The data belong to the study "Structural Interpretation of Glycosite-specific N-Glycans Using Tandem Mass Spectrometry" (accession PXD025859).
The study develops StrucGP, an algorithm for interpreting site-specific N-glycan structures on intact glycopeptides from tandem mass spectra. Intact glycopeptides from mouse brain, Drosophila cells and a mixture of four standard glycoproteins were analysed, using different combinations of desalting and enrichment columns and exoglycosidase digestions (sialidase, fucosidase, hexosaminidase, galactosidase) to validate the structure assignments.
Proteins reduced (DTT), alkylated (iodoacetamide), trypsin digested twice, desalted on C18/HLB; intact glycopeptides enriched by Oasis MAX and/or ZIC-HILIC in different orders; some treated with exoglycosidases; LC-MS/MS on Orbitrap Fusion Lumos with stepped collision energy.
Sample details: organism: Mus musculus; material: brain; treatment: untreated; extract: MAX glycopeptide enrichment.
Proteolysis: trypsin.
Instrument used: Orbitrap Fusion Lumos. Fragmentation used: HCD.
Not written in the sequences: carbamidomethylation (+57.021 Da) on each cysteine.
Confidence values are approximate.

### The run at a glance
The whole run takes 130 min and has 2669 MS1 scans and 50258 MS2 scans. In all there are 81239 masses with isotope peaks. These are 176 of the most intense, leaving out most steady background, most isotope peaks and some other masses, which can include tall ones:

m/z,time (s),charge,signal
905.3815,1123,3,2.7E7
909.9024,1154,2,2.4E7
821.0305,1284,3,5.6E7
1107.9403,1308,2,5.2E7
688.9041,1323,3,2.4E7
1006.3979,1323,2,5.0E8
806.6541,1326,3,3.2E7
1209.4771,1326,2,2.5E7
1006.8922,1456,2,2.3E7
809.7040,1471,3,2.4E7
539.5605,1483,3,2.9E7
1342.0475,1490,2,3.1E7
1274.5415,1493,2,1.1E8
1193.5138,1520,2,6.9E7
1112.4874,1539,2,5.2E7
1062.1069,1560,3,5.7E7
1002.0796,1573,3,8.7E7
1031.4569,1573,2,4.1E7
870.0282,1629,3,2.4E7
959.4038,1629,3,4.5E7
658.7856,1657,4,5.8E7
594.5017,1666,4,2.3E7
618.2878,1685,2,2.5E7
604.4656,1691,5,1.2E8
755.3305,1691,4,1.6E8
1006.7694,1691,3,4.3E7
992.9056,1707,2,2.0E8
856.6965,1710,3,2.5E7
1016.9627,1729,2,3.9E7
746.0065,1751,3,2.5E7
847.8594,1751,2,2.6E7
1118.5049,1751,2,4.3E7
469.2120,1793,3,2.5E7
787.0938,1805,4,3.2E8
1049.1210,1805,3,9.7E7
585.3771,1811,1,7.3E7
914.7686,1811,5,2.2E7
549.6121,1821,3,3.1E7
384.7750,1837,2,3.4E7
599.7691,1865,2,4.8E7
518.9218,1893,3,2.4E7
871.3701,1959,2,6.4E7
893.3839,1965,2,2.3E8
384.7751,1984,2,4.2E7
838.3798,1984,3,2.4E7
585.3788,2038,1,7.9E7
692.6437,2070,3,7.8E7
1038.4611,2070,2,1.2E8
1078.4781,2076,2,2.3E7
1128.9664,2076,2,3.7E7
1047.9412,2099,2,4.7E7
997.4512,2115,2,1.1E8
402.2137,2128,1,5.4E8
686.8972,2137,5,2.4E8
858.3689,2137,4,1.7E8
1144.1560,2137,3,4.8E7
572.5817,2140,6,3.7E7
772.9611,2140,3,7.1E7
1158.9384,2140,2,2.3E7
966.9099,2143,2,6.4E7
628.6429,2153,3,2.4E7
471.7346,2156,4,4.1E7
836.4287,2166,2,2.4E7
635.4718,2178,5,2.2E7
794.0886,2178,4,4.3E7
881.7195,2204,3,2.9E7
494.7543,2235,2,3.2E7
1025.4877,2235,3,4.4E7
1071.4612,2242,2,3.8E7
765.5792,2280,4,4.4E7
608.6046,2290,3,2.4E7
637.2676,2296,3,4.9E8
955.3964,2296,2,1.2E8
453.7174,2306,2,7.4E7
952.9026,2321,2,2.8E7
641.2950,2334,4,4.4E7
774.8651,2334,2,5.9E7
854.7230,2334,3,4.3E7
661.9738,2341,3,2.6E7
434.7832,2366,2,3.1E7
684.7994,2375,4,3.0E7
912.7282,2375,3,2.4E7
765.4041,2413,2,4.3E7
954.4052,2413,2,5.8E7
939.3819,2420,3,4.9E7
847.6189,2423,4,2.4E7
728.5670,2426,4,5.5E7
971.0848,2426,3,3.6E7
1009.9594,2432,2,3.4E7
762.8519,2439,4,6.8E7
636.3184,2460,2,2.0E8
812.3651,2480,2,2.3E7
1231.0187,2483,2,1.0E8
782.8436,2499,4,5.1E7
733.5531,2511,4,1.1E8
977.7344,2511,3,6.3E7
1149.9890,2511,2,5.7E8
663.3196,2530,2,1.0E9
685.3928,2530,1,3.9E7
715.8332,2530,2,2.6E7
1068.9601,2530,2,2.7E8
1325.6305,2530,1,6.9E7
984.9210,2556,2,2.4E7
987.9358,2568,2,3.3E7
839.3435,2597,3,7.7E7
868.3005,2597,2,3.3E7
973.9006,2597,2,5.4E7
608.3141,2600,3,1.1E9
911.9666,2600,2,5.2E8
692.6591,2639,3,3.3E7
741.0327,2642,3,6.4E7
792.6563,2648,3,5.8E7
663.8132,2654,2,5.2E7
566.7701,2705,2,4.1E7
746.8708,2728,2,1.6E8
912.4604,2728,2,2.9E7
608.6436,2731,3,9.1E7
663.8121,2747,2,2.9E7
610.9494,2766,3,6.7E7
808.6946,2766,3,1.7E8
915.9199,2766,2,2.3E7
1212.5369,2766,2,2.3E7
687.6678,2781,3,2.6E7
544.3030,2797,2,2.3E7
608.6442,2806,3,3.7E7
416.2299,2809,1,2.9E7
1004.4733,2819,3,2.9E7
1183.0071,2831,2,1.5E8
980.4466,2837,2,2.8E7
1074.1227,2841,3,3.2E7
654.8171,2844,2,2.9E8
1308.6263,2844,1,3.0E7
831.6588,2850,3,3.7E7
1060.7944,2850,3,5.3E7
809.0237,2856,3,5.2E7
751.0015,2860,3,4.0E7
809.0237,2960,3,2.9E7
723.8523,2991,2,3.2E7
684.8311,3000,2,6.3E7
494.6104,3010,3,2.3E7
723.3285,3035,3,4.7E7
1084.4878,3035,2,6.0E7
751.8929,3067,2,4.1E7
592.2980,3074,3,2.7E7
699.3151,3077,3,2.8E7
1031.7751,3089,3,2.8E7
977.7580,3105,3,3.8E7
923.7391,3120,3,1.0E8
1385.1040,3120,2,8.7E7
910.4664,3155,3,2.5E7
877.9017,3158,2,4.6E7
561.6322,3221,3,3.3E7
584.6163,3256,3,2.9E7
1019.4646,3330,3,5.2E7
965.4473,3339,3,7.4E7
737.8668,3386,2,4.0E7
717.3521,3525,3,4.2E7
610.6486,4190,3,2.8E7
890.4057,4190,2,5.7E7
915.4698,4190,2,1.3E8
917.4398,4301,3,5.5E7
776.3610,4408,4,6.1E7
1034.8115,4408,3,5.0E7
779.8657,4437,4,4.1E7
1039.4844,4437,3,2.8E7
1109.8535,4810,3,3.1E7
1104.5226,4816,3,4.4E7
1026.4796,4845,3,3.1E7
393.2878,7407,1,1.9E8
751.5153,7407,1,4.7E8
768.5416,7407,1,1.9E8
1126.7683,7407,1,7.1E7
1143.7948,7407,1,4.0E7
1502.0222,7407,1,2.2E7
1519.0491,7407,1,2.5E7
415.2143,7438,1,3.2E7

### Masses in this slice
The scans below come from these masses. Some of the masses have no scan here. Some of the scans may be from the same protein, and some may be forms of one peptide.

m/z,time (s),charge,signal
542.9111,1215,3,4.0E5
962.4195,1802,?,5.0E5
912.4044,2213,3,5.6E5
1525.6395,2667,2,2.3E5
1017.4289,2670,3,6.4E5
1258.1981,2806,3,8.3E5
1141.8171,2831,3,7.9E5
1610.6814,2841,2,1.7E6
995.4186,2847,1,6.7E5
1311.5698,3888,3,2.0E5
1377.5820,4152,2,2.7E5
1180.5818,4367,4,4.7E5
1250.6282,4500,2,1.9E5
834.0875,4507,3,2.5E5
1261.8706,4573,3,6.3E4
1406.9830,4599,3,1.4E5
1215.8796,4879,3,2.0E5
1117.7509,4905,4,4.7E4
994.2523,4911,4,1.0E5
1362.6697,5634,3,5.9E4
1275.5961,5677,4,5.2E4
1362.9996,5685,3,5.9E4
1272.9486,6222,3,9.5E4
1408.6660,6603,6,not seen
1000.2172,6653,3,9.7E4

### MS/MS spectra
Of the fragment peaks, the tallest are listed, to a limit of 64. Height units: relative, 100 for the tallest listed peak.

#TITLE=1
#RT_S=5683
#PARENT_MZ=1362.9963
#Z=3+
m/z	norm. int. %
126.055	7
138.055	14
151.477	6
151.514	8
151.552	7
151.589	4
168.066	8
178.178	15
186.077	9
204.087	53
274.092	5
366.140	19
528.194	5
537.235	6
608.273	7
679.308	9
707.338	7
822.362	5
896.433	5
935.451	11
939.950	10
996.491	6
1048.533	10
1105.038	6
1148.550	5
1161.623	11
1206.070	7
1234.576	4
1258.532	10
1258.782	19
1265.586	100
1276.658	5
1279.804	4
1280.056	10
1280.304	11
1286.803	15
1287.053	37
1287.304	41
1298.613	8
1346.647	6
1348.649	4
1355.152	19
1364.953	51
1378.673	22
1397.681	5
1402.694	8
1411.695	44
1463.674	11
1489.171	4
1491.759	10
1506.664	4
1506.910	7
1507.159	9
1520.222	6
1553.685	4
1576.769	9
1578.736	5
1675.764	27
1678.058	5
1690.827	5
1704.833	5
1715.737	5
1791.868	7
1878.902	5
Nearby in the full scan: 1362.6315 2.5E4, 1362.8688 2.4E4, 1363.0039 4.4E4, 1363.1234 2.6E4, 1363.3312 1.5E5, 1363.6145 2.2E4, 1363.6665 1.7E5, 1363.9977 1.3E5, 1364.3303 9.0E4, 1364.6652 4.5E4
Putative peptide: AYSGSQIDILIDQGKDDEFLSN(+0.98)GQLLPDNFIAACTEK - 95%
Protein: S-formylglutathione hydrolase (Esd, Q9R0P3)
Peak labels: y4 = 537.235; y5 = 608.273; y6 = 679.308; b7 = 707.338; b8 = 822.362; y16^2 = 896.433; b9 = 935.451; y17^2 = 939.950; y18^2 = 996.491; b10 = 1048.533; b20^2 = 1105.038; b21^2 = 1148.550; b11 = 1161.623; b22^2 = 1206.070; b23^2 = 1234.576; y11 = 1265.586; b12 = 1276.658; b24^2 = 1298.613; b25-17^2 = 1346.647; b25^2 = 1355.152; y12 = 1378.673; b26-18^2 = 1402.694; b26^2 = 1411.695; y26^2 = 1463.674; y13 = 1491.759; y27^2 = 1520.222; y28^2 = 1576.769; y30^2 = 1690.827; b16 = 1704.833; y16 = 1791.868; y17 = 1878.902

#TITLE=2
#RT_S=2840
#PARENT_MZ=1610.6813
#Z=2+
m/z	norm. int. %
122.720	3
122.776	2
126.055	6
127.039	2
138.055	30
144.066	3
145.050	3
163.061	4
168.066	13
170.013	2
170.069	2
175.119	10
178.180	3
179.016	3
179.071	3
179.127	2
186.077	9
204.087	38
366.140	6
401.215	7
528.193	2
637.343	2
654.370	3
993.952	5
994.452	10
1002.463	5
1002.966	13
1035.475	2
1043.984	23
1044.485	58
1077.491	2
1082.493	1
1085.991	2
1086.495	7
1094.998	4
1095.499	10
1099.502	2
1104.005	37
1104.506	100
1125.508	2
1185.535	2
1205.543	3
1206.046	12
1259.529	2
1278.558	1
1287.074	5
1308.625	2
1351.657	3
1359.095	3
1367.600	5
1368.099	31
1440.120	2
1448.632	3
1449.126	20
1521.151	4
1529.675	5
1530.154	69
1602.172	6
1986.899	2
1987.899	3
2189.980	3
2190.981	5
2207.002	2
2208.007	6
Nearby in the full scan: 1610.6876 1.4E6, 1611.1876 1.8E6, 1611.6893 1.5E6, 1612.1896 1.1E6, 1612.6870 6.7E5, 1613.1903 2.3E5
Putative peptide: no confident match

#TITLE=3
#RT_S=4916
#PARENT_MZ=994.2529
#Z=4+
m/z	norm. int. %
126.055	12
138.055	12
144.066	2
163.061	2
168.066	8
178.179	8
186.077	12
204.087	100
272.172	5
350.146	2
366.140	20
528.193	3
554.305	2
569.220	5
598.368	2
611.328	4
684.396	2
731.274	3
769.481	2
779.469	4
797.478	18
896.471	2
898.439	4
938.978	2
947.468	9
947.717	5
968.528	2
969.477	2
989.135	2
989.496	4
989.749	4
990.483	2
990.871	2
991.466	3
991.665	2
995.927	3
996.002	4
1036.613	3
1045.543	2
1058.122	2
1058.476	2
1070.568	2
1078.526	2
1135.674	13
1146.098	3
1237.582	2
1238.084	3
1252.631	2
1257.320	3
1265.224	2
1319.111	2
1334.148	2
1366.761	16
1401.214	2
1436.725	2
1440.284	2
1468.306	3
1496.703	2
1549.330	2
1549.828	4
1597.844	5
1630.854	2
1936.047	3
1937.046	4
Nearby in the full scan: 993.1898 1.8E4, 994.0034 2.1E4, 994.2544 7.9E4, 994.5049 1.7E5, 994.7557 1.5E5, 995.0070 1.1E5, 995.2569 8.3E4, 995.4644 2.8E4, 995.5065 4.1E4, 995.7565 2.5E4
Putative peptide: unknown

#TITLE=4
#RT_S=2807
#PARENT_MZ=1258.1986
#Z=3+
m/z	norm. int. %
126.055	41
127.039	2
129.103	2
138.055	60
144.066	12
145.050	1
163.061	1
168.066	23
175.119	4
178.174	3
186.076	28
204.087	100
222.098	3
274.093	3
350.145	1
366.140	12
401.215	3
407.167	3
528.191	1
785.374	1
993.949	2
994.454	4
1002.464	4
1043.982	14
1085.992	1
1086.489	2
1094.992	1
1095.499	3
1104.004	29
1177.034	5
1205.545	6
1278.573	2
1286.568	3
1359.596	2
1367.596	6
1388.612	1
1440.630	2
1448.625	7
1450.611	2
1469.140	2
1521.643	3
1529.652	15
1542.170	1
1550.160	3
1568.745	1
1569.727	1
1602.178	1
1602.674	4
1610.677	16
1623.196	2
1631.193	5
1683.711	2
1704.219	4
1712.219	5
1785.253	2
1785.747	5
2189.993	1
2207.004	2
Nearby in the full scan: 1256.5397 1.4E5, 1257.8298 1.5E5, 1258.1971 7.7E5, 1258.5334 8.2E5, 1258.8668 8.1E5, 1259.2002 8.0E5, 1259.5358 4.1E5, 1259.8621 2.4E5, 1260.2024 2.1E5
Putative peptide: unknown

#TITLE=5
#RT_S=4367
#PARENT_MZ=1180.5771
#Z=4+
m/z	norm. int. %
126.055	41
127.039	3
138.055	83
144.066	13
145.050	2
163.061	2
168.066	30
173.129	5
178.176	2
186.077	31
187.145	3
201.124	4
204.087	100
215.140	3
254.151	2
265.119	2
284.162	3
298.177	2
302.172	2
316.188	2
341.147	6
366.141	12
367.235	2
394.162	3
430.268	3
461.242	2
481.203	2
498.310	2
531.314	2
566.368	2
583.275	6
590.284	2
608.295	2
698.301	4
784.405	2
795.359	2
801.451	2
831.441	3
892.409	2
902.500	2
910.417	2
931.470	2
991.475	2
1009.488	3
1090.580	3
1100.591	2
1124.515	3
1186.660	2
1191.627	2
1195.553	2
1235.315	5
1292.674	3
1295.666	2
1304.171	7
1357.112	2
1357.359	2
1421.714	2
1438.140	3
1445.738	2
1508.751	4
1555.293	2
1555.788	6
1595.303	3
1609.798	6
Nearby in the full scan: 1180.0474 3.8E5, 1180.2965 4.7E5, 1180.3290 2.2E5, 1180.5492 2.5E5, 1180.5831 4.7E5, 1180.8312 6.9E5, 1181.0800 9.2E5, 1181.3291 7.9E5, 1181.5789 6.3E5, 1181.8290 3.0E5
Putative peptide: unassigned

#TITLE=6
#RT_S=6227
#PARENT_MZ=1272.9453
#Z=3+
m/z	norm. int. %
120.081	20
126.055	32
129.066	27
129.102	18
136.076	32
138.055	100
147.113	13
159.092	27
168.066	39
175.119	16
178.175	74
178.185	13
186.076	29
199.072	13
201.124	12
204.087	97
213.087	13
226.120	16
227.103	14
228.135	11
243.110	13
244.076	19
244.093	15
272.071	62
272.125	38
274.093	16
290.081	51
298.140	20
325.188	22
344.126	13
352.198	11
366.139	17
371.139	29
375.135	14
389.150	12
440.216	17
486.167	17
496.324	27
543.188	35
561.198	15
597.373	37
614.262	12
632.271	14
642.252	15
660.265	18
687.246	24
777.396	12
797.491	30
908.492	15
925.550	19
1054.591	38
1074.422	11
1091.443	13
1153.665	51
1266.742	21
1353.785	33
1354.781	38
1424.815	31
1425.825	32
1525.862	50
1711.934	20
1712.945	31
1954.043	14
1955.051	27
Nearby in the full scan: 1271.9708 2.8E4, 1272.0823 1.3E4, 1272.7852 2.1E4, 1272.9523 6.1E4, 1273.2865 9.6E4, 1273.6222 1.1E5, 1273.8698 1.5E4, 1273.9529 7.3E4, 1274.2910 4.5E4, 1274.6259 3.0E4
Putative peptide: ECVDGVLGGNDYNENNINQWTASIVEQSITHLVK - 99%
Protein: Dynein light chain Tctex-type 3 (Dynlt3, P56387)
Peak labels: y1-18 = 129.102; immonium Y = 136.076; y1 = 147.113; immonium W = 159.092; SI internal = 201.124; NI internal = 228.135; NQ internal = 243.110; NE internal = 244.093; b2-18 = 272.071; VDG internal = 272.125; b2 = 290.081; ITH internal = 352.198; b3-18 = 371.139; CVD internal = 375.135; b3 = 389.150; b4-18 = 486.167; y4 = 496.324; b5-18 = 543.188; b5 = 561.198; y5 = 597.373; a6 = 632.271; b6-18 = 642.252; b6 = 660.265; y7 = 797.491; y8 = 925.550; y9 = 1054.591; y10 = 1153.665; y11 = 1266.742; y12 = 1353.785; y12 13C = 1354.781; y13 = 1424.815; y13 13C = 1425.825; y14 = 1525.862; y15 = 1711.934; y15 13C = 1712.945; y17 = 1954.043; y17 13C = 1955.051

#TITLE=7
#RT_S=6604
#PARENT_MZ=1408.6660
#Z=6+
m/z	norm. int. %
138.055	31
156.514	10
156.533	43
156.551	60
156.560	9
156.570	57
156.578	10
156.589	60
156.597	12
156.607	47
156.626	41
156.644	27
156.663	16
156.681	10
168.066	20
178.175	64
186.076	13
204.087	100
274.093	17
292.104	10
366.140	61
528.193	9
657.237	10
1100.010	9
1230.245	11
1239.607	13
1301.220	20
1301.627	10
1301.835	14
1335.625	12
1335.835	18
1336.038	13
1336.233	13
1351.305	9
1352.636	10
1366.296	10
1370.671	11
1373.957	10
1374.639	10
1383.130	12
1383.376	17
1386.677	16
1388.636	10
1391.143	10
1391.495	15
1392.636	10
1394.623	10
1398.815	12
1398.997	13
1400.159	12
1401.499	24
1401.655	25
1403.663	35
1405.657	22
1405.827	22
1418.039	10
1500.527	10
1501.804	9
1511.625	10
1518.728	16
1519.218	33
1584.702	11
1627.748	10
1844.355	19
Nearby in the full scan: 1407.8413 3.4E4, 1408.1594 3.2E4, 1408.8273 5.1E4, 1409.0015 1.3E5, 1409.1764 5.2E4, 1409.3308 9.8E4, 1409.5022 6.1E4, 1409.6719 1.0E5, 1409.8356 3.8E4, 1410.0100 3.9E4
Putative peptide: not identified

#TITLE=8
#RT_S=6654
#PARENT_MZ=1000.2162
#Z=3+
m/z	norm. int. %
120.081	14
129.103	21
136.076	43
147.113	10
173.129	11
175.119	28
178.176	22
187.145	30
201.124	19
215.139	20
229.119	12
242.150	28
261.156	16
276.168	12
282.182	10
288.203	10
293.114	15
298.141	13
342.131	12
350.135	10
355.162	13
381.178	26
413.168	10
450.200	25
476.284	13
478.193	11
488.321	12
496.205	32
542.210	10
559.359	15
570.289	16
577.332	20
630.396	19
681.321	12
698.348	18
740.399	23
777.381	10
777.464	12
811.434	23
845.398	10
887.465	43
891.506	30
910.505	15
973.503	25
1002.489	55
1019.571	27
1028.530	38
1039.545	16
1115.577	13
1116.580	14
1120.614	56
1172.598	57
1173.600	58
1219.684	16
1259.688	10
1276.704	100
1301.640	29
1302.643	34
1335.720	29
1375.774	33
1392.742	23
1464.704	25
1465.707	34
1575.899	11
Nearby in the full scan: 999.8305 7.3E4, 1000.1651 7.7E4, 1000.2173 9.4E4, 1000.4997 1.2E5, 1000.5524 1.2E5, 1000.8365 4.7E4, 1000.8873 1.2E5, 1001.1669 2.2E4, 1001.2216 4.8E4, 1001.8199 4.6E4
Putative peptide: IQVNDQIVEVDGISLVGVTQNFAATVLR - 99%
Protein: Neurabin-1 (Ppp1r9a, H3BJD6)
Peak labels: immonium F = 120.081; y1 = 175.119; b2 = 242.150; y2 = 288.203; y4 = 488.321; y5 = 559.359; b5 = 570.289; y6 = 630.396; b6-17 = 681.321; b6 = 698.348; y7 = 777.464; b7 = 811.434; y8 = 891.506; b8 = 910.505; y9 = 1019.571; b9 = 1039.545; y10 = 1120.614; y11 = 1219.684; y12-17 = 1259.688; y12 = 1276.704; y13 = 1375.774; y15 = 1575.899
Probably mixed in: TLSSSTQASIEIDSLYEGIDFYTSITR (3+, m/z 999.83): b2 = 215.139; y2 = 276.168; y4 = 476.284; y5 = 577.332; y6 = 740.399; y7 = 887.465; y8 = 1002.489; y9 = 1115.577; y10 = 1172.598; y11 = 1301.640; y12 = 1464.704

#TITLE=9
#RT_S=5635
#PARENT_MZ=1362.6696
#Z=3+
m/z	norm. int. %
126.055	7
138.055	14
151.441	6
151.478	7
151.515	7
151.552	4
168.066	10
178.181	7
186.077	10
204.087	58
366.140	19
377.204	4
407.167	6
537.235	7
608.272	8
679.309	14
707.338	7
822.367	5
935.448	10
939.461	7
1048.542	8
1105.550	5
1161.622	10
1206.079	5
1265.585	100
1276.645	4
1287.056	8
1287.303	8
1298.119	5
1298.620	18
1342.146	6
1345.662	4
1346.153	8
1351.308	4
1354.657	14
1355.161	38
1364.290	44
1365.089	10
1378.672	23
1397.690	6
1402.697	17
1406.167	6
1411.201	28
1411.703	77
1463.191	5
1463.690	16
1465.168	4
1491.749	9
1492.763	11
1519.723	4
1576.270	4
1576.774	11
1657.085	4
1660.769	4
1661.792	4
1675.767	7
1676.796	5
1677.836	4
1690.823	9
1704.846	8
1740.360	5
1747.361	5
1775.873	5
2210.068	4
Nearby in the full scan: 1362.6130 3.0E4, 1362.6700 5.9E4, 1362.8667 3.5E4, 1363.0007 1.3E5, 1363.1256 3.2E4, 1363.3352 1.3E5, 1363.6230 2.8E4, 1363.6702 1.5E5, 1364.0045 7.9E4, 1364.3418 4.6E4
Against scan 1, this peptide measures about 0.98 Da lighter. Shared peaks include that scan's b12, b16, y4, y5, y6, y11, y12 and y13. Moved by the same mass, divided by the ion's charge: scan 1's b24^2 to 1298.119, b25^2 to 1354.657, b26^2 to 1411.201, y26^2 to 1463.191, y27^2 to 1519.723.
Putative peptide: AYSGSQIDILIDQGKDDEFLSNGQLLPDNFIAACTEK - 90%
Protein: S-formylglutathione hydrolase (Esd, Q9R0P3)
Peak labels: y3 = 377.204; y4 = 537.235; y5 = 608.272; y6 = 679.309; b7 = 707.338; b8 = 822.367; b9 = 935.448; y8 = 939.461; b10 = 1048.542; b11 = 1161.622; y11 = 1265.585; b12 = 1276.645; b24^2 = 1298.119; b25-18^2 = 1345.662; b25-17^2 = 1346.153; b25^2 = 1354.657; b25^2 13C = 1355.161; y12 = 1378.672; b26-17^2 = 1402.697; b26^2 = 1411.201; b26^2 13C = 1411.703; y26^2 = 1463.191; y26^2 13C = 1463.690; y13 = 1491.749; y13 13C = 1492.763; y27^2 = 1519.723; y28^2 = 1576.270; y28^2 13C = 1576.774; b16 = 1704.846

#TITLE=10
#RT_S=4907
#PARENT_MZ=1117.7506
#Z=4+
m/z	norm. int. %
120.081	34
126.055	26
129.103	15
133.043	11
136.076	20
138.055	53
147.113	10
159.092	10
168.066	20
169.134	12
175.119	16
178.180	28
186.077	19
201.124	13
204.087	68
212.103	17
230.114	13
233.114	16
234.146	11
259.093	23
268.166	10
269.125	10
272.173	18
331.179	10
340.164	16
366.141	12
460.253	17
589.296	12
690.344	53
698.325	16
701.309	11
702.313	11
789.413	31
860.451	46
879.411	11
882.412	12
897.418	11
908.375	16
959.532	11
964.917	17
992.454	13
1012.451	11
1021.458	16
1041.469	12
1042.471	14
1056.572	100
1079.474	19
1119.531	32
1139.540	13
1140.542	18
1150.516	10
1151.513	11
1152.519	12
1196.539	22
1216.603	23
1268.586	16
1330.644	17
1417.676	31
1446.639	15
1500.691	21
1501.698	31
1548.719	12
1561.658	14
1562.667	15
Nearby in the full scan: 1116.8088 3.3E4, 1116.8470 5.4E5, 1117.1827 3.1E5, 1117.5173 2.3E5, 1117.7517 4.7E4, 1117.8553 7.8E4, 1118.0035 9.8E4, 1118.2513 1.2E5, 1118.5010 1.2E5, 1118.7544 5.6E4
Putative peptide: ENQEGDKEEDHAGTFQIIDEEETQFMSNCPVAVTESTPR - 90%
Protein: Spondin-1 (Spon1, Q8VCC9)
Peak labels: immonium F = 120.081; immonium C(cam) = 133.043; y1 = 175.119; AGT-18 internal = 212.103; AGT internal = 230.114; PVA internal = 268.166; y2 = 272.173; y4 = 460.253; y5 = 589.296; y6 = 690.344; y7 = 789.413; y8 = 860.451; b16^2 = 908.375; b17^2 = 964.917; b18-18^2 = 1012.451; b18^2 = 1021.458; y10 = 1056.572; y11 = 1216.603; y12 = 1330.644; y13 = 1417.676; y14 = 1548.719

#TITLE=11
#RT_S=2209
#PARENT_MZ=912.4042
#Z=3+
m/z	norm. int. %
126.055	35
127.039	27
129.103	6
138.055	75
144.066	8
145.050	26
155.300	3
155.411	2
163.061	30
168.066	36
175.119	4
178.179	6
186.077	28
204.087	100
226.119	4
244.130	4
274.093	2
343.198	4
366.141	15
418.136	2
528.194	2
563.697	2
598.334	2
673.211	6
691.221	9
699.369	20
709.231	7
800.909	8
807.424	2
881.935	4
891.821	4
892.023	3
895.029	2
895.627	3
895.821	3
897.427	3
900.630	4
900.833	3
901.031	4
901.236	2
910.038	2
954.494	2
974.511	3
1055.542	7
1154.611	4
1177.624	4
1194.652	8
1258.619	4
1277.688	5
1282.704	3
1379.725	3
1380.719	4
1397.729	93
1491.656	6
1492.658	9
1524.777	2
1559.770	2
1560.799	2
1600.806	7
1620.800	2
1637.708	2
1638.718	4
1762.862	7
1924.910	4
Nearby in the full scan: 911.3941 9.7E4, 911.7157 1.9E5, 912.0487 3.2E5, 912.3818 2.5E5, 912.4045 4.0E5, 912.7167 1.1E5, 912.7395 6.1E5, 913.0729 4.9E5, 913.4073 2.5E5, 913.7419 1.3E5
Putative peptide: DKVTFINTTR plus an N-glycan near 1541 Da; its composition is open - 90%
Protein: Integrin alpha-M (Itgam, P05555)
Peak labels: oxonium HexNAc fragment = 138.055; oxonium HexNAc fragment = 144.066; oxonium HexNAc-2H2O = 168.066; y1 = 175.119; oxonium HexNAc-H2O = 186.077; oxonium HexNAc = 204.087; b2-18 = 226.119; b2 = 244.130; b3 = 343.198; oxonium HexHexNAc = 366.141; oxonium Hex2HexNAc = 528.194; Y1^2 = 699.369; Y2^2 = 800.909; Y3^2 = 881.935; Y0 = 1194.652; Y1 = 1397.729; Y2 = 1600.806; Y3 = 1762.862; Y4 = 1924.910

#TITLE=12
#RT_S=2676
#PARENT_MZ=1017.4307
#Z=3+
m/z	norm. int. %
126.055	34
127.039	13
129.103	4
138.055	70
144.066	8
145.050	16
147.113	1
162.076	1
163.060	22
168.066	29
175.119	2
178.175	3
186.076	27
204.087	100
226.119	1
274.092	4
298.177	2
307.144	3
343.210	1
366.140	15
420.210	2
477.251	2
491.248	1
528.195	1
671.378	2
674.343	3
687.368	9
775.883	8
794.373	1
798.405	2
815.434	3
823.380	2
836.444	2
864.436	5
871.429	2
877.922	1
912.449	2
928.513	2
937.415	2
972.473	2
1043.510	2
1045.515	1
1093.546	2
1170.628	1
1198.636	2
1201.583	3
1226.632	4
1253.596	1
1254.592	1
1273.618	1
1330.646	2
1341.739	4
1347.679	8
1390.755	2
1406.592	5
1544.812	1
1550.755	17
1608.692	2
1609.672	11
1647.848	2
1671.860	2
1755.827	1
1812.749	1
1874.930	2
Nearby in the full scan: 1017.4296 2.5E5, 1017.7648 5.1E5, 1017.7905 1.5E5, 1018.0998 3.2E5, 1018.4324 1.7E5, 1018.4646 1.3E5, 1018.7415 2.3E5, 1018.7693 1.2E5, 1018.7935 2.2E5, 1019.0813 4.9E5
Putative peptide: TPVLN(+1702.58)CSVAVCK - 90%
Protein: Integrin alpha-M (Itgam, P05555)
Peak labels: y1-18 = 129.103; oxonium HexNAc fragment = 138.055; oxonium HexNAc fragment = 144.066; y1 = 147.113; oxonium HexNAc-2H2O = 168.066; oxonium HexNAc-H2O = 186.076; oxonium HexNAc = 204.087; b3 = 298.177; y2 = 307.144; oxonium HexHexNAc = 366.140; y4 = 477.251; oxonium Hex2HexNAc = 528.195; Y0^2 = 674.343; Y1^2 = 775.883; y7 = 823.380; b8 = 871.429; b11 = 1201.583; Y0 = 1347.679; Y1 = 1550.755

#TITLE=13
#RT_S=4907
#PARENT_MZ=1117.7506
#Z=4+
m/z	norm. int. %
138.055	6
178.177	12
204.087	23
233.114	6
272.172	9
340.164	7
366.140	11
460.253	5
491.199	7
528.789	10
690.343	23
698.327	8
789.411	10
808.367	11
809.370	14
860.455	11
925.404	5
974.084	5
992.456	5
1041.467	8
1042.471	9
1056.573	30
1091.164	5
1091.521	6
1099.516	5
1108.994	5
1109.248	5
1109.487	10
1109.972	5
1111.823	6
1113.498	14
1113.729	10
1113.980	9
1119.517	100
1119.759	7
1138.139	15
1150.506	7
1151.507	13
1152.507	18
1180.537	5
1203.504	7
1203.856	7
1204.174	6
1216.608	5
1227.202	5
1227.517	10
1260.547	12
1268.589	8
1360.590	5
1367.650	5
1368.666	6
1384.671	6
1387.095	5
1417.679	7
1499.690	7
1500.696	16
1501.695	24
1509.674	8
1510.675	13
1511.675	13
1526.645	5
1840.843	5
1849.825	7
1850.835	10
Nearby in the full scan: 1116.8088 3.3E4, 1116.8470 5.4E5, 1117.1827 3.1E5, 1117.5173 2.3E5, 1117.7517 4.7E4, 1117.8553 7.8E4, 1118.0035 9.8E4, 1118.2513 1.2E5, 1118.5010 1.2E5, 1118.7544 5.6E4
The same precursor as scan 10 and at about the same time. Recurring here: that scan's y2, y4, y6, y7, y8, y10, y11 and y13.
Putative peptide: ENQEGDKEEDHAGTFQIIDEEETQFMSNCPVAVTESTPR - 90%
Protein: Spondin-1 (Spon1, Q8VCC9)
Peak labels: y2 = 272.172; y4 = 460.253; y10^2 = 528.789; y6 = 690.343; y7 = 789.411; y8 = 860.455; b25^3 = 974.084; y10 = 1056.573; precursor-17^4 = 1113.498; b29^3 = 1138.139; b31^3 = 1203.504; y11 = 1216.608; b24^2 = 1387.095; y13 = 1417.679
Probably mixed in: LYQSAGGMPGGMPGGFPGGGAPPSGGASSGPTIEEVD (3+, m/z 1116.18): y2 = 233.114; y4 = 491.199; b8 = 808.367; b12 = 1150.506; y16 = 1499.690

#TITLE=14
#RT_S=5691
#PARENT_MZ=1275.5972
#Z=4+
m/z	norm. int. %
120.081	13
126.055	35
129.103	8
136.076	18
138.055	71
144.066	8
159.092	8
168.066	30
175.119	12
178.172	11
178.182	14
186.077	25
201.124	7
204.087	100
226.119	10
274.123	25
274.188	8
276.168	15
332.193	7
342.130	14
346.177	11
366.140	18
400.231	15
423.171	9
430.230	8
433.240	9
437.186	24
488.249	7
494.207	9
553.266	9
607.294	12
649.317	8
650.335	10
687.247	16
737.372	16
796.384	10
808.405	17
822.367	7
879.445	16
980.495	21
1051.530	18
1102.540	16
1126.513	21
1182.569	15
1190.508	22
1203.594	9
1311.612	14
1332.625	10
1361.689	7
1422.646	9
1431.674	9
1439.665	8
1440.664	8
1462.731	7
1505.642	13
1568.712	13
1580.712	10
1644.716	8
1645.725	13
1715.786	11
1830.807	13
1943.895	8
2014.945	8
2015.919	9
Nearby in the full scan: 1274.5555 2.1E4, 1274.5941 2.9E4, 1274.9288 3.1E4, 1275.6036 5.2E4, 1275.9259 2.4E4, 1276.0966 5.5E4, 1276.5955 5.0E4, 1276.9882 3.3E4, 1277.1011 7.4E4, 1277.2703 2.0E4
Putative peptide: unassigned

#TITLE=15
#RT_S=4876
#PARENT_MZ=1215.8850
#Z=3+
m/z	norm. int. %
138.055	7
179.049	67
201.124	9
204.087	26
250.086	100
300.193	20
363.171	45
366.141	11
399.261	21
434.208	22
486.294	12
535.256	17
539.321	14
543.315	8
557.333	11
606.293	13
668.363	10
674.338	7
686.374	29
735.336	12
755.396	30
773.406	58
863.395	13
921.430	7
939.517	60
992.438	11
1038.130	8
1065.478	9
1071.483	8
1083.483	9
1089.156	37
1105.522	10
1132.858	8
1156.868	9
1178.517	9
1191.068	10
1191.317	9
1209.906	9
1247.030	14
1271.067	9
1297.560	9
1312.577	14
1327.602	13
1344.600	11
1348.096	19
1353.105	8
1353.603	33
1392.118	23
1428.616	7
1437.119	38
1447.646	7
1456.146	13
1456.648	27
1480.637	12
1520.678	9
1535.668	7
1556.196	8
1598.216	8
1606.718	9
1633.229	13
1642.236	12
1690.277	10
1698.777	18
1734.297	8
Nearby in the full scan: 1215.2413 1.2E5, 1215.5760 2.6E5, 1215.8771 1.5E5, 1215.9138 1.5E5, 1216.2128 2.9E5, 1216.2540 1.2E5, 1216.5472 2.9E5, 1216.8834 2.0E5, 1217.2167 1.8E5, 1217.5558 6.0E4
Putative peptide: TVVVSAESPPQMDESSCPSHQTWLEGAEATALAC - 99%
Protein: Intercellular adhesion molecule 5 (Icam5, Q60625)
Peak labels: y1 = 179.049; b2 = 201.124; y2 = 250.086; b3 = 300.193; y3 = 363.171; b4 = 399.261; y4 = 434.208; b5 = 486.294; y5 = 535.256; b6-18 = 539.321; b6 = 557.333; y6 = 606.293; b7-18 = 668.363; b7 = 686.374; y7 = 735.336; b8-18 = 755.396; b8 = 773.406; y9 = 863.395; y17^2 = 921.430; y10 = 992.438; y11 = 1105.522; b23^2 = 1271.067; b24^2 = 1327.602; b25^2 = 1392.118; y26-17^2 = 1428.616; y26^2 = 1437.119; b27-17^2 = 1447.646; b27^2 = 1456.146; b27^2 13C = 1456.648; y27^2 = 1480.637; b29^2 = 1556.196; b30-17^2 = 1598.216; b30^2 = 1606.718; b31-18^2 = 1633.229; b31^2 = 1642.236; b32-17^2 = 1690.277; b32^2 = 1698.777; b33^2 = 1734.297

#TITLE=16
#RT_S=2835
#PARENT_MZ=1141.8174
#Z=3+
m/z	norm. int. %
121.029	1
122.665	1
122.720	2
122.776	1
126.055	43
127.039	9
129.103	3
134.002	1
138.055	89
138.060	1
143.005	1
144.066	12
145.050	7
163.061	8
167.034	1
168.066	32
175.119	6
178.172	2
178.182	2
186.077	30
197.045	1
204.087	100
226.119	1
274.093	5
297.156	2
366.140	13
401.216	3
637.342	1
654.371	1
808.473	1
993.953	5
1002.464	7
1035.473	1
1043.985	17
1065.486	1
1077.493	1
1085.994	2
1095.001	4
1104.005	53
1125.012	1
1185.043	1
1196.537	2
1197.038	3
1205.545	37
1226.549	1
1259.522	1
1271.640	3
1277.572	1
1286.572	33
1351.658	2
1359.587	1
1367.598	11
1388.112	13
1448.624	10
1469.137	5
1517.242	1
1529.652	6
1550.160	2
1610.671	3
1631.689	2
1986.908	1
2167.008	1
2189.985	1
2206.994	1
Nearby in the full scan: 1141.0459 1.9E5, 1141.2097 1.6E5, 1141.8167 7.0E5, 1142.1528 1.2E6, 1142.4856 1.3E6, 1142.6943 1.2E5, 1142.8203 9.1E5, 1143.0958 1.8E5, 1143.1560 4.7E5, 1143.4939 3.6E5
Putative peptide: unidentified

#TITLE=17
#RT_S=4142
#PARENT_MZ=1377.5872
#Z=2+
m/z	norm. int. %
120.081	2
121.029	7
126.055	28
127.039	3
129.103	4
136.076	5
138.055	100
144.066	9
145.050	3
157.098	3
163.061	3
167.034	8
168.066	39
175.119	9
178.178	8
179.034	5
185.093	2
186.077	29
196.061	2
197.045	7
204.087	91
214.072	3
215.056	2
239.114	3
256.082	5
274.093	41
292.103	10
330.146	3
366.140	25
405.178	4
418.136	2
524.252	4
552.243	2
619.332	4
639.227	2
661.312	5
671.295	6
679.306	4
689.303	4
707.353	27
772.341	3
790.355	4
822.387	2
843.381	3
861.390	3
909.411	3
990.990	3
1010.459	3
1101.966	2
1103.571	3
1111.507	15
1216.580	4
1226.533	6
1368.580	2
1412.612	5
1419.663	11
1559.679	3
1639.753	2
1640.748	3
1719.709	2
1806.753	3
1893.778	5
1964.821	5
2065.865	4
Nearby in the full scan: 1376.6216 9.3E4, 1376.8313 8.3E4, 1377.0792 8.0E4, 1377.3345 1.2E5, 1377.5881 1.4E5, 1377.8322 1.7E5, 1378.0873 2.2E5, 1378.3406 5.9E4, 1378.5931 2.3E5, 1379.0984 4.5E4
Putative peptide: SPYGFHTASSCFWDTTSDGTCTIR - 99%
Protein: Dynein light chain Tctex-type 3 (Dynlt3, P56387)
Peak labels: immonium F = 120.081; immonium Y = 136.076; a2 = 157.098; y1 = 175.119; b2 = 185.093; b3-18 = 330.146; b4 = 405.178; a5 = 524.252; b5 = 552.243; a6 = 661.312; b6-18 = 671.295; b6 = 689.303; y6 = 707.353; b7-18 = 772.341; b7 = 790.355; b8-18 = 843.381; b8 = 861.390; y8 = 909.411; y9 = 1010.459; y19^2 = 1101.966; y10 = 1111.507; y11 = 1226.533; precursor-18^2 = 1368.580; y12 = 1412.612; y13 = 1559.679; y14 = 1719.709; y15 = 1806.753; y16 = 1893.778; y17 = 1964.821; y18 = 2065.865

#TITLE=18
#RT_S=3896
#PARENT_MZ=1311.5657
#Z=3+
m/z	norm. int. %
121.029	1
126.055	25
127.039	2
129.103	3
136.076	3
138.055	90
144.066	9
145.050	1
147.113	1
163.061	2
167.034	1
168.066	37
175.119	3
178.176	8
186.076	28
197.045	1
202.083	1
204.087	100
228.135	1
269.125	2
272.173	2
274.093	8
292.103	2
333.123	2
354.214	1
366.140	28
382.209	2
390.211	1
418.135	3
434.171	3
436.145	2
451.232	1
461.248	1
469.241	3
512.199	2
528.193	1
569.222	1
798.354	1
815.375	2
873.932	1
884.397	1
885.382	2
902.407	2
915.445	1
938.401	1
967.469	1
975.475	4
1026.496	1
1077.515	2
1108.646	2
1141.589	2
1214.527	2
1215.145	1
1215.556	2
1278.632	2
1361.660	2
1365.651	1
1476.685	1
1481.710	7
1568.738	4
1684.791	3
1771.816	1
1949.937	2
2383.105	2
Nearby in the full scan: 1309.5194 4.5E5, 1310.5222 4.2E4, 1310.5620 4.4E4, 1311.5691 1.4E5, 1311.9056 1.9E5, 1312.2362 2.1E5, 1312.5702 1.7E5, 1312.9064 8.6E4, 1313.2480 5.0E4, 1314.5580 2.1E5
Putative peptide: unassigned

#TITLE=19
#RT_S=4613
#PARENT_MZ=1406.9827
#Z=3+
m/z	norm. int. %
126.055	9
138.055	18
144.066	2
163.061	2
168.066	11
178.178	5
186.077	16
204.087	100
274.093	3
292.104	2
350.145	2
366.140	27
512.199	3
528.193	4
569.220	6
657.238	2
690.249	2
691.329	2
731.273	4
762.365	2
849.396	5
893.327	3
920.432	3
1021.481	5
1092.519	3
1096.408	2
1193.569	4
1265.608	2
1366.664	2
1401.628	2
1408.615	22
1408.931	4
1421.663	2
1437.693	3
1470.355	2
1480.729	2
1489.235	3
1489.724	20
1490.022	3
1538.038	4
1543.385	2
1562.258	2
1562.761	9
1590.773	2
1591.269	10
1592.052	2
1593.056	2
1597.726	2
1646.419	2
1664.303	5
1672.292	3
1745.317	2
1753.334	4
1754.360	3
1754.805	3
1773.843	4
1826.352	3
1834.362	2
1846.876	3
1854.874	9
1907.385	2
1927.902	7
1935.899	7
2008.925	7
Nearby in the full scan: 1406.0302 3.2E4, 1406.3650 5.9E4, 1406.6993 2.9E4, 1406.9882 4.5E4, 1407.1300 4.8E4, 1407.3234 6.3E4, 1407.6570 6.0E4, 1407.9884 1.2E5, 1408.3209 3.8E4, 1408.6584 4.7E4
Putative peptide: LNPNVTLDGDSLVATATATASAEQEGTK carrying about 1445 Da of N-glycan of unsettled composition - 90%
Protein: Intercellular adhesion molecule 5 (Icam5, Q60625)
Peak labels: oxonium HexNAc fragment = 138.055; oxonium HexNAc fragment = 144.066; oxonium HexNAc-2H2O = 168.066; oxonium HexNAc-H2O = 186.077; oxonium HexNAc = 204.087; oxonium HexHexNAc = 366.140; oxonium HexHexNAcFuc = 512.199; oxonium Hex2HexNAc = 528.193; y6 = 691.329; y7 = 762.365; y8 = 849.396; y9 = 920.432; y10 = 1021.481; y11 = 1092.519; y12 = 1193.569; y26-17^2 = 1265.608; Y1^2 = 1489.235; Y1+Fuc^2 = 1562.258; Y2^2 = 1590.773

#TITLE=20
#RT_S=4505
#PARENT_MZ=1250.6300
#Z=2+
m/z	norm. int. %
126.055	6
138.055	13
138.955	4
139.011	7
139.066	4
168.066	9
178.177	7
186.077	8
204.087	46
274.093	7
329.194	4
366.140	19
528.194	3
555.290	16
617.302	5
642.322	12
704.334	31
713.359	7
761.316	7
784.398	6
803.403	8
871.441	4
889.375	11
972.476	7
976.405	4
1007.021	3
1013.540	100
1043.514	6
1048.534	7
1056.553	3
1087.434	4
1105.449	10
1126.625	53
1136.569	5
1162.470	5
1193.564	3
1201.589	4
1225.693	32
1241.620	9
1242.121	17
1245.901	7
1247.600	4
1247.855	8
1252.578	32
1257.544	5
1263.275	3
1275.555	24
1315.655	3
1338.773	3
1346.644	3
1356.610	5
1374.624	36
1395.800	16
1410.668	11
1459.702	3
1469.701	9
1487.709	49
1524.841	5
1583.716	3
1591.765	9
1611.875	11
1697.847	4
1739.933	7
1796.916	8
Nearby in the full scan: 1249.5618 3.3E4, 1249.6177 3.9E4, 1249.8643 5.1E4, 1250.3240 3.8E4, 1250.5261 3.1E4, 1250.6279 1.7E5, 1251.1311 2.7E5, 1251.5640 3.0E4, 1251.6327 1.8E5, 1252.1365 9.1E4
Putative peptide: VECVGSEGASEGIVLPLVSSNSGPR - 99%
Protein: Intercellular adhesion molecule 5 (Icam5, Q60625)
Peak labels: y3 = 329.194; y6 = 617.302; y7 = 704.334; b7 = 761.316; y8 = 803.403; b9 = 889.375; b10 = 976.405; y21^2 = 1007.021; y10 = 1013.540; y22^2 = 1056.553; b11-18 = 1087.434; b11 = 1105.449; y11 = 1126.625; y23^2 = 1136.569; b12 = 1162.470; y12 = 1225.693; precursor-18^2 = 1241.620; precursor-17^2 = 1242.121; b13-18 = 1257.544; b13 = 1275.555; y13 = 1338.773; b14-18 = 1356.610; b14 = 1374.624; y14 = 1395.800; b15-18 = 1469.701; b15 = 1487.709; y15 = 1524.841; y16 = 1611.875; b17 = 1697.847; y18 = 1739.933; b18 = 1796.916

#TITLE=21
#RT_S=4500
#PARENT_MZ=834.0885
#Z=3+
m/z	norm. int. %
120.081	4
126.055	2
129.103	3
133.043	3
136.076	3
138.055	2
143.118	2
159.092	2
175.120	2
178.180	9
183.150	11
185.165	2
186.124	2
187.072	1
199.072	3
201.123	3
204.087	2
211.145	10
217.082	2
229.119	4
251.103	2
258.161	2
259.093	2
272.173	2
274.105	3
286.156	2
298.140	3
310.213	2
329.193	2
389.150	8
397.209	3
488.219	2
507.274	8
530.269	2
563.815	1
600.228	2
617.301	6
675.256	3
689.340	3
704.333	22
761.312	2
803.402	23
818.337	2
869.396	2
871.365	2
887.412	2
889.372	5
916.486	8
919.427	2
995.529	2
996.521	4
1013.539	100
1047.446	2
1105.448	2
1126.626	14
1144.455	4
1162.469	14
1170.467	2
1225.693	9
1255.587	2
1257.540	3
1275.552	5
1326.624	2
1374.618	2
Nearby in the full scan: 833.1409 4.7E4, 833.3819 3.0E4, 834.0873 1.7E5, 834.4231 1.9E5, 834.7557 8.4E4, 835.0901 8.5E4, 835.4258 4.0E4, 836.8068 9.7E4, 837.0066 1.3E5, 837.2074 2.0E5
Same neutral mass as scan 20, at another charge and at about the same time. Recurring here: scan 20's b14, y3, y6, y7, y8, y10, y11 and y12.
Putative peptide: VECVGSEGASEGIVLPLVSSNSGPR - 99%
Protein: Intercellular adhesion molecule 5 (Icam5, Q60625)
Peak labels: immonium C(cam) = 133.043; y1 = 175.120; LP-28 internal = 183.150; EG internal = 187.072; SE-18 internal = 199.072; a2 = 201.123; LP internal = 211.145; SE internal = 217.082; b2 = 229.119; y2 = 272.173; GSE internal = 274.105; VLP internal = 310.213; y3 = 329.193; b3 = 389.150; b4 = 488.219; y10^2 = 507.274; y5 = 530.269; y11^2 = 563.815; y6 = 617.301; y7 = 704.333; b7 = 761.312; y8 = 803.402; b8 = 818.337; b9-18 = 871.365; b9 = 889.372; y9 = 916.486; y10-18 = 995.529; y10-17 = 996.521; y10 = 1013.539; b11 = 1105.448; y11 = 1126.626; b12-18 = 1144.455; b12 = 1162.469; y12 = 1225.693; b13-18 = 1257.540; b13 = 1275.552; b14 = 1374.618

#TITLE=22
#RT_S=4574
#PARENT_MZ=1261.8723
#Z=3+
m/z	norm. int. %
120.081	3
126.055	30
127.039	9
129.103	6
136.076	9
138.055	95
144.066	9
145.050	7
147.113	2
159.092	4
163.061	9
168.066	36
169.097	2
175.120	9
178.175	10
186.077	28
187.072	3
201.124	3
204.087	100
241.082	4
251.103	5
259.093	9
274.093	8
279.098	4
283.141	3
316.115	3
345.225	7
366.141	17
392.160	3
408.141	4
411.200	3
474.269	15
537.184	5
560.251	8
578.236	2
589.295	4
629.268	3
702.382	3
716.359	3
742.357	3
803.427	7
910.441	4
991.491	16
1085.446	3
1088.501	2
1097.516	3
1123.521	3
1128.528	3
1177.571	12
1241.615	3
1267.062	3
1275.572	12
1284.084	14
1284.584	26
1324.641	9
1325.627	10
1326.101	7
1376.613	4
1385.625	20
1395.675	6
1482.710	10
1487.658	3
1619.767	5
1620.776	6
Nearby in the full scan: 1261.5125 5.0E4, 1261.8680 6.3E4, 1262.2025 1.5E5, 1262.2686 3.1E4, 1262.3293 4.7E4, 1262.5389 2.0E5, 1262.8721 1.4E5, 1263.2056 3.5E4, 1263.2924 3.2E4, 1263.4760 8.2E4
Putative peptide: GNYGWQAGNHSAFWGMTLDEGIR with an N-glycan of about 1216 Da, composition not settled - 90%
Protein: Tubulointerstitial nephritis antigen-like (Tinagl1, Q99JR5)
Peak labels: immonium F = 120.081; immonium Y = 136.076; oxonium HexNAc fragment = 138.055; oxonium HexNAc fragment = 144.066; immonium W = 159.092; oxonium HexNAc-2H2O = 168.066; y1 = 175.120; oxonium HexNAc-H2O = 186.077; EG internal = 187.072; oxonium HexNAc = 204.087; y3 = 345.225; oxonium HexHexNAc = 366.141; b4 = 392.160; y4 = 474.269; b5 = 578.236; y5 = 589.295; y6 = 702.382; y7 = 803.427; y9 = 991.491; y19^2 = 1088.501; y10 = 1177.571; Y0^2 = 1284.084; Y0^2 13C = 1284.584; y11 = 1324.641; Y1^2 = 1385.625; y12 = 1395.675; y13 = 1482.710; y14 = 1619.767; y14 13C = 1620.776

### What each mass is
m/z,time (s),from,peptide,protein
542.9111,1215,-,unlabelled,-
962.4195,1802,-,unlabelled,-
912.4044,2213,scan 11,"DKVTFINTTR, glycosylated (about 1541 Da of glycan, composition uncertain)",Itgam
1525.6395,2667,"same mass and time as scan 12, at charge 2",TPVLN(+1702.58)CSVAVCK,Itgam
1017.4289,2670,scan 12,TPVLN(+1702.58)CSVAVCK,Itgam
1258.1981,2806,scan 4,unlabelled,-
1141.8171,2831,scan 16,unlabelled,-
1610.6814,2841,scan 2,unlabelled,-
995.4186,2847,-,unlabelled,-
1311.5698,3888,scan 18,unlabelled,-
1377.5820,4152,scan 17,SPYGFHTASSCFWDTTSDGTCTIR,Dynlt3
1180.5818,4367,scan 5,unlabelled,-
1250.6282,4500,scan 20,VECVGSEGASEGIVLPLVSSNSGPR,Icam5
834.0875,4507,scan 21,VECVGSEGASEGIVLPLVSSNSGPR,Icam5
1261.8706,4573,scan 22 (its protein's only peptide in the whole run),"GNYGWQAGNHSAFWGMTLDEGIR with an N-glycan of about 1216 Da, composition not settled",Tinagl1 (rests on one peptide)
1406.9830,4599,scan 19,"LNPNVTLDGDSLVATATATASAEQEGTK with an N-glycan of about 1445 Da, composition not settled",Icam5
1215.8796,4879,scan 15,TVVVSAESPPQMDESSCPSHQTWLEGAEATALAC,Icam5
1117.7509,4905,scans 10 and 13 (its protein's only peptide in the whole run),ENQEGDKEEDHAGTFQIIDEEETQFMSNCPVAVTESTPR,Spon1 (rests on one peptide)
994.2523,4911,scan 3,unlabelled,-
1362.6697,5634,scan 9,AYSGSQIDILIDQGKDDEFLSNGQLLPDNFIAACTEK,Esd
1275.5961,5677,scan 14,unlabelled,-
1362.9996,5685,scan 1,AYSGSQIDILIDQGKDDEFLSN(+0.98)GQLLPDNFIAACTEK,Esd
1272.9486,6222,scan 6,ECVDGVLGGNDYNENNINQWTASIVEQSITHLVK,Dynlt3
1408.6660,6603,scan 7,unlabelled,-
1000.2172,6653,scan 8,IQVNDQIVEVDGISLVGVTQNFAATVLR,Ppp1r9a

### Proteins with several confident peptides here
- Scans 6 and 17: 2 peptides of Dynein light chain Tctex-type 3 (Dynlt3, P56387). These scans cover residues 24-57 and 74-97 of its 116 residues.
- Scans 11 and 12: 2 peptides of Integrin alpha-M (Itgam, P05555). These scans cover residues 385-394 and 1018-1029 of its 1153 residues.
- Scans 15, 19, 20 and 21: 3 peptides of Intercellular adhesion molecule 5 (Icam5, Q60625). These scans cover residues 271-298, 605-629 and 656-689 of its 917 residues.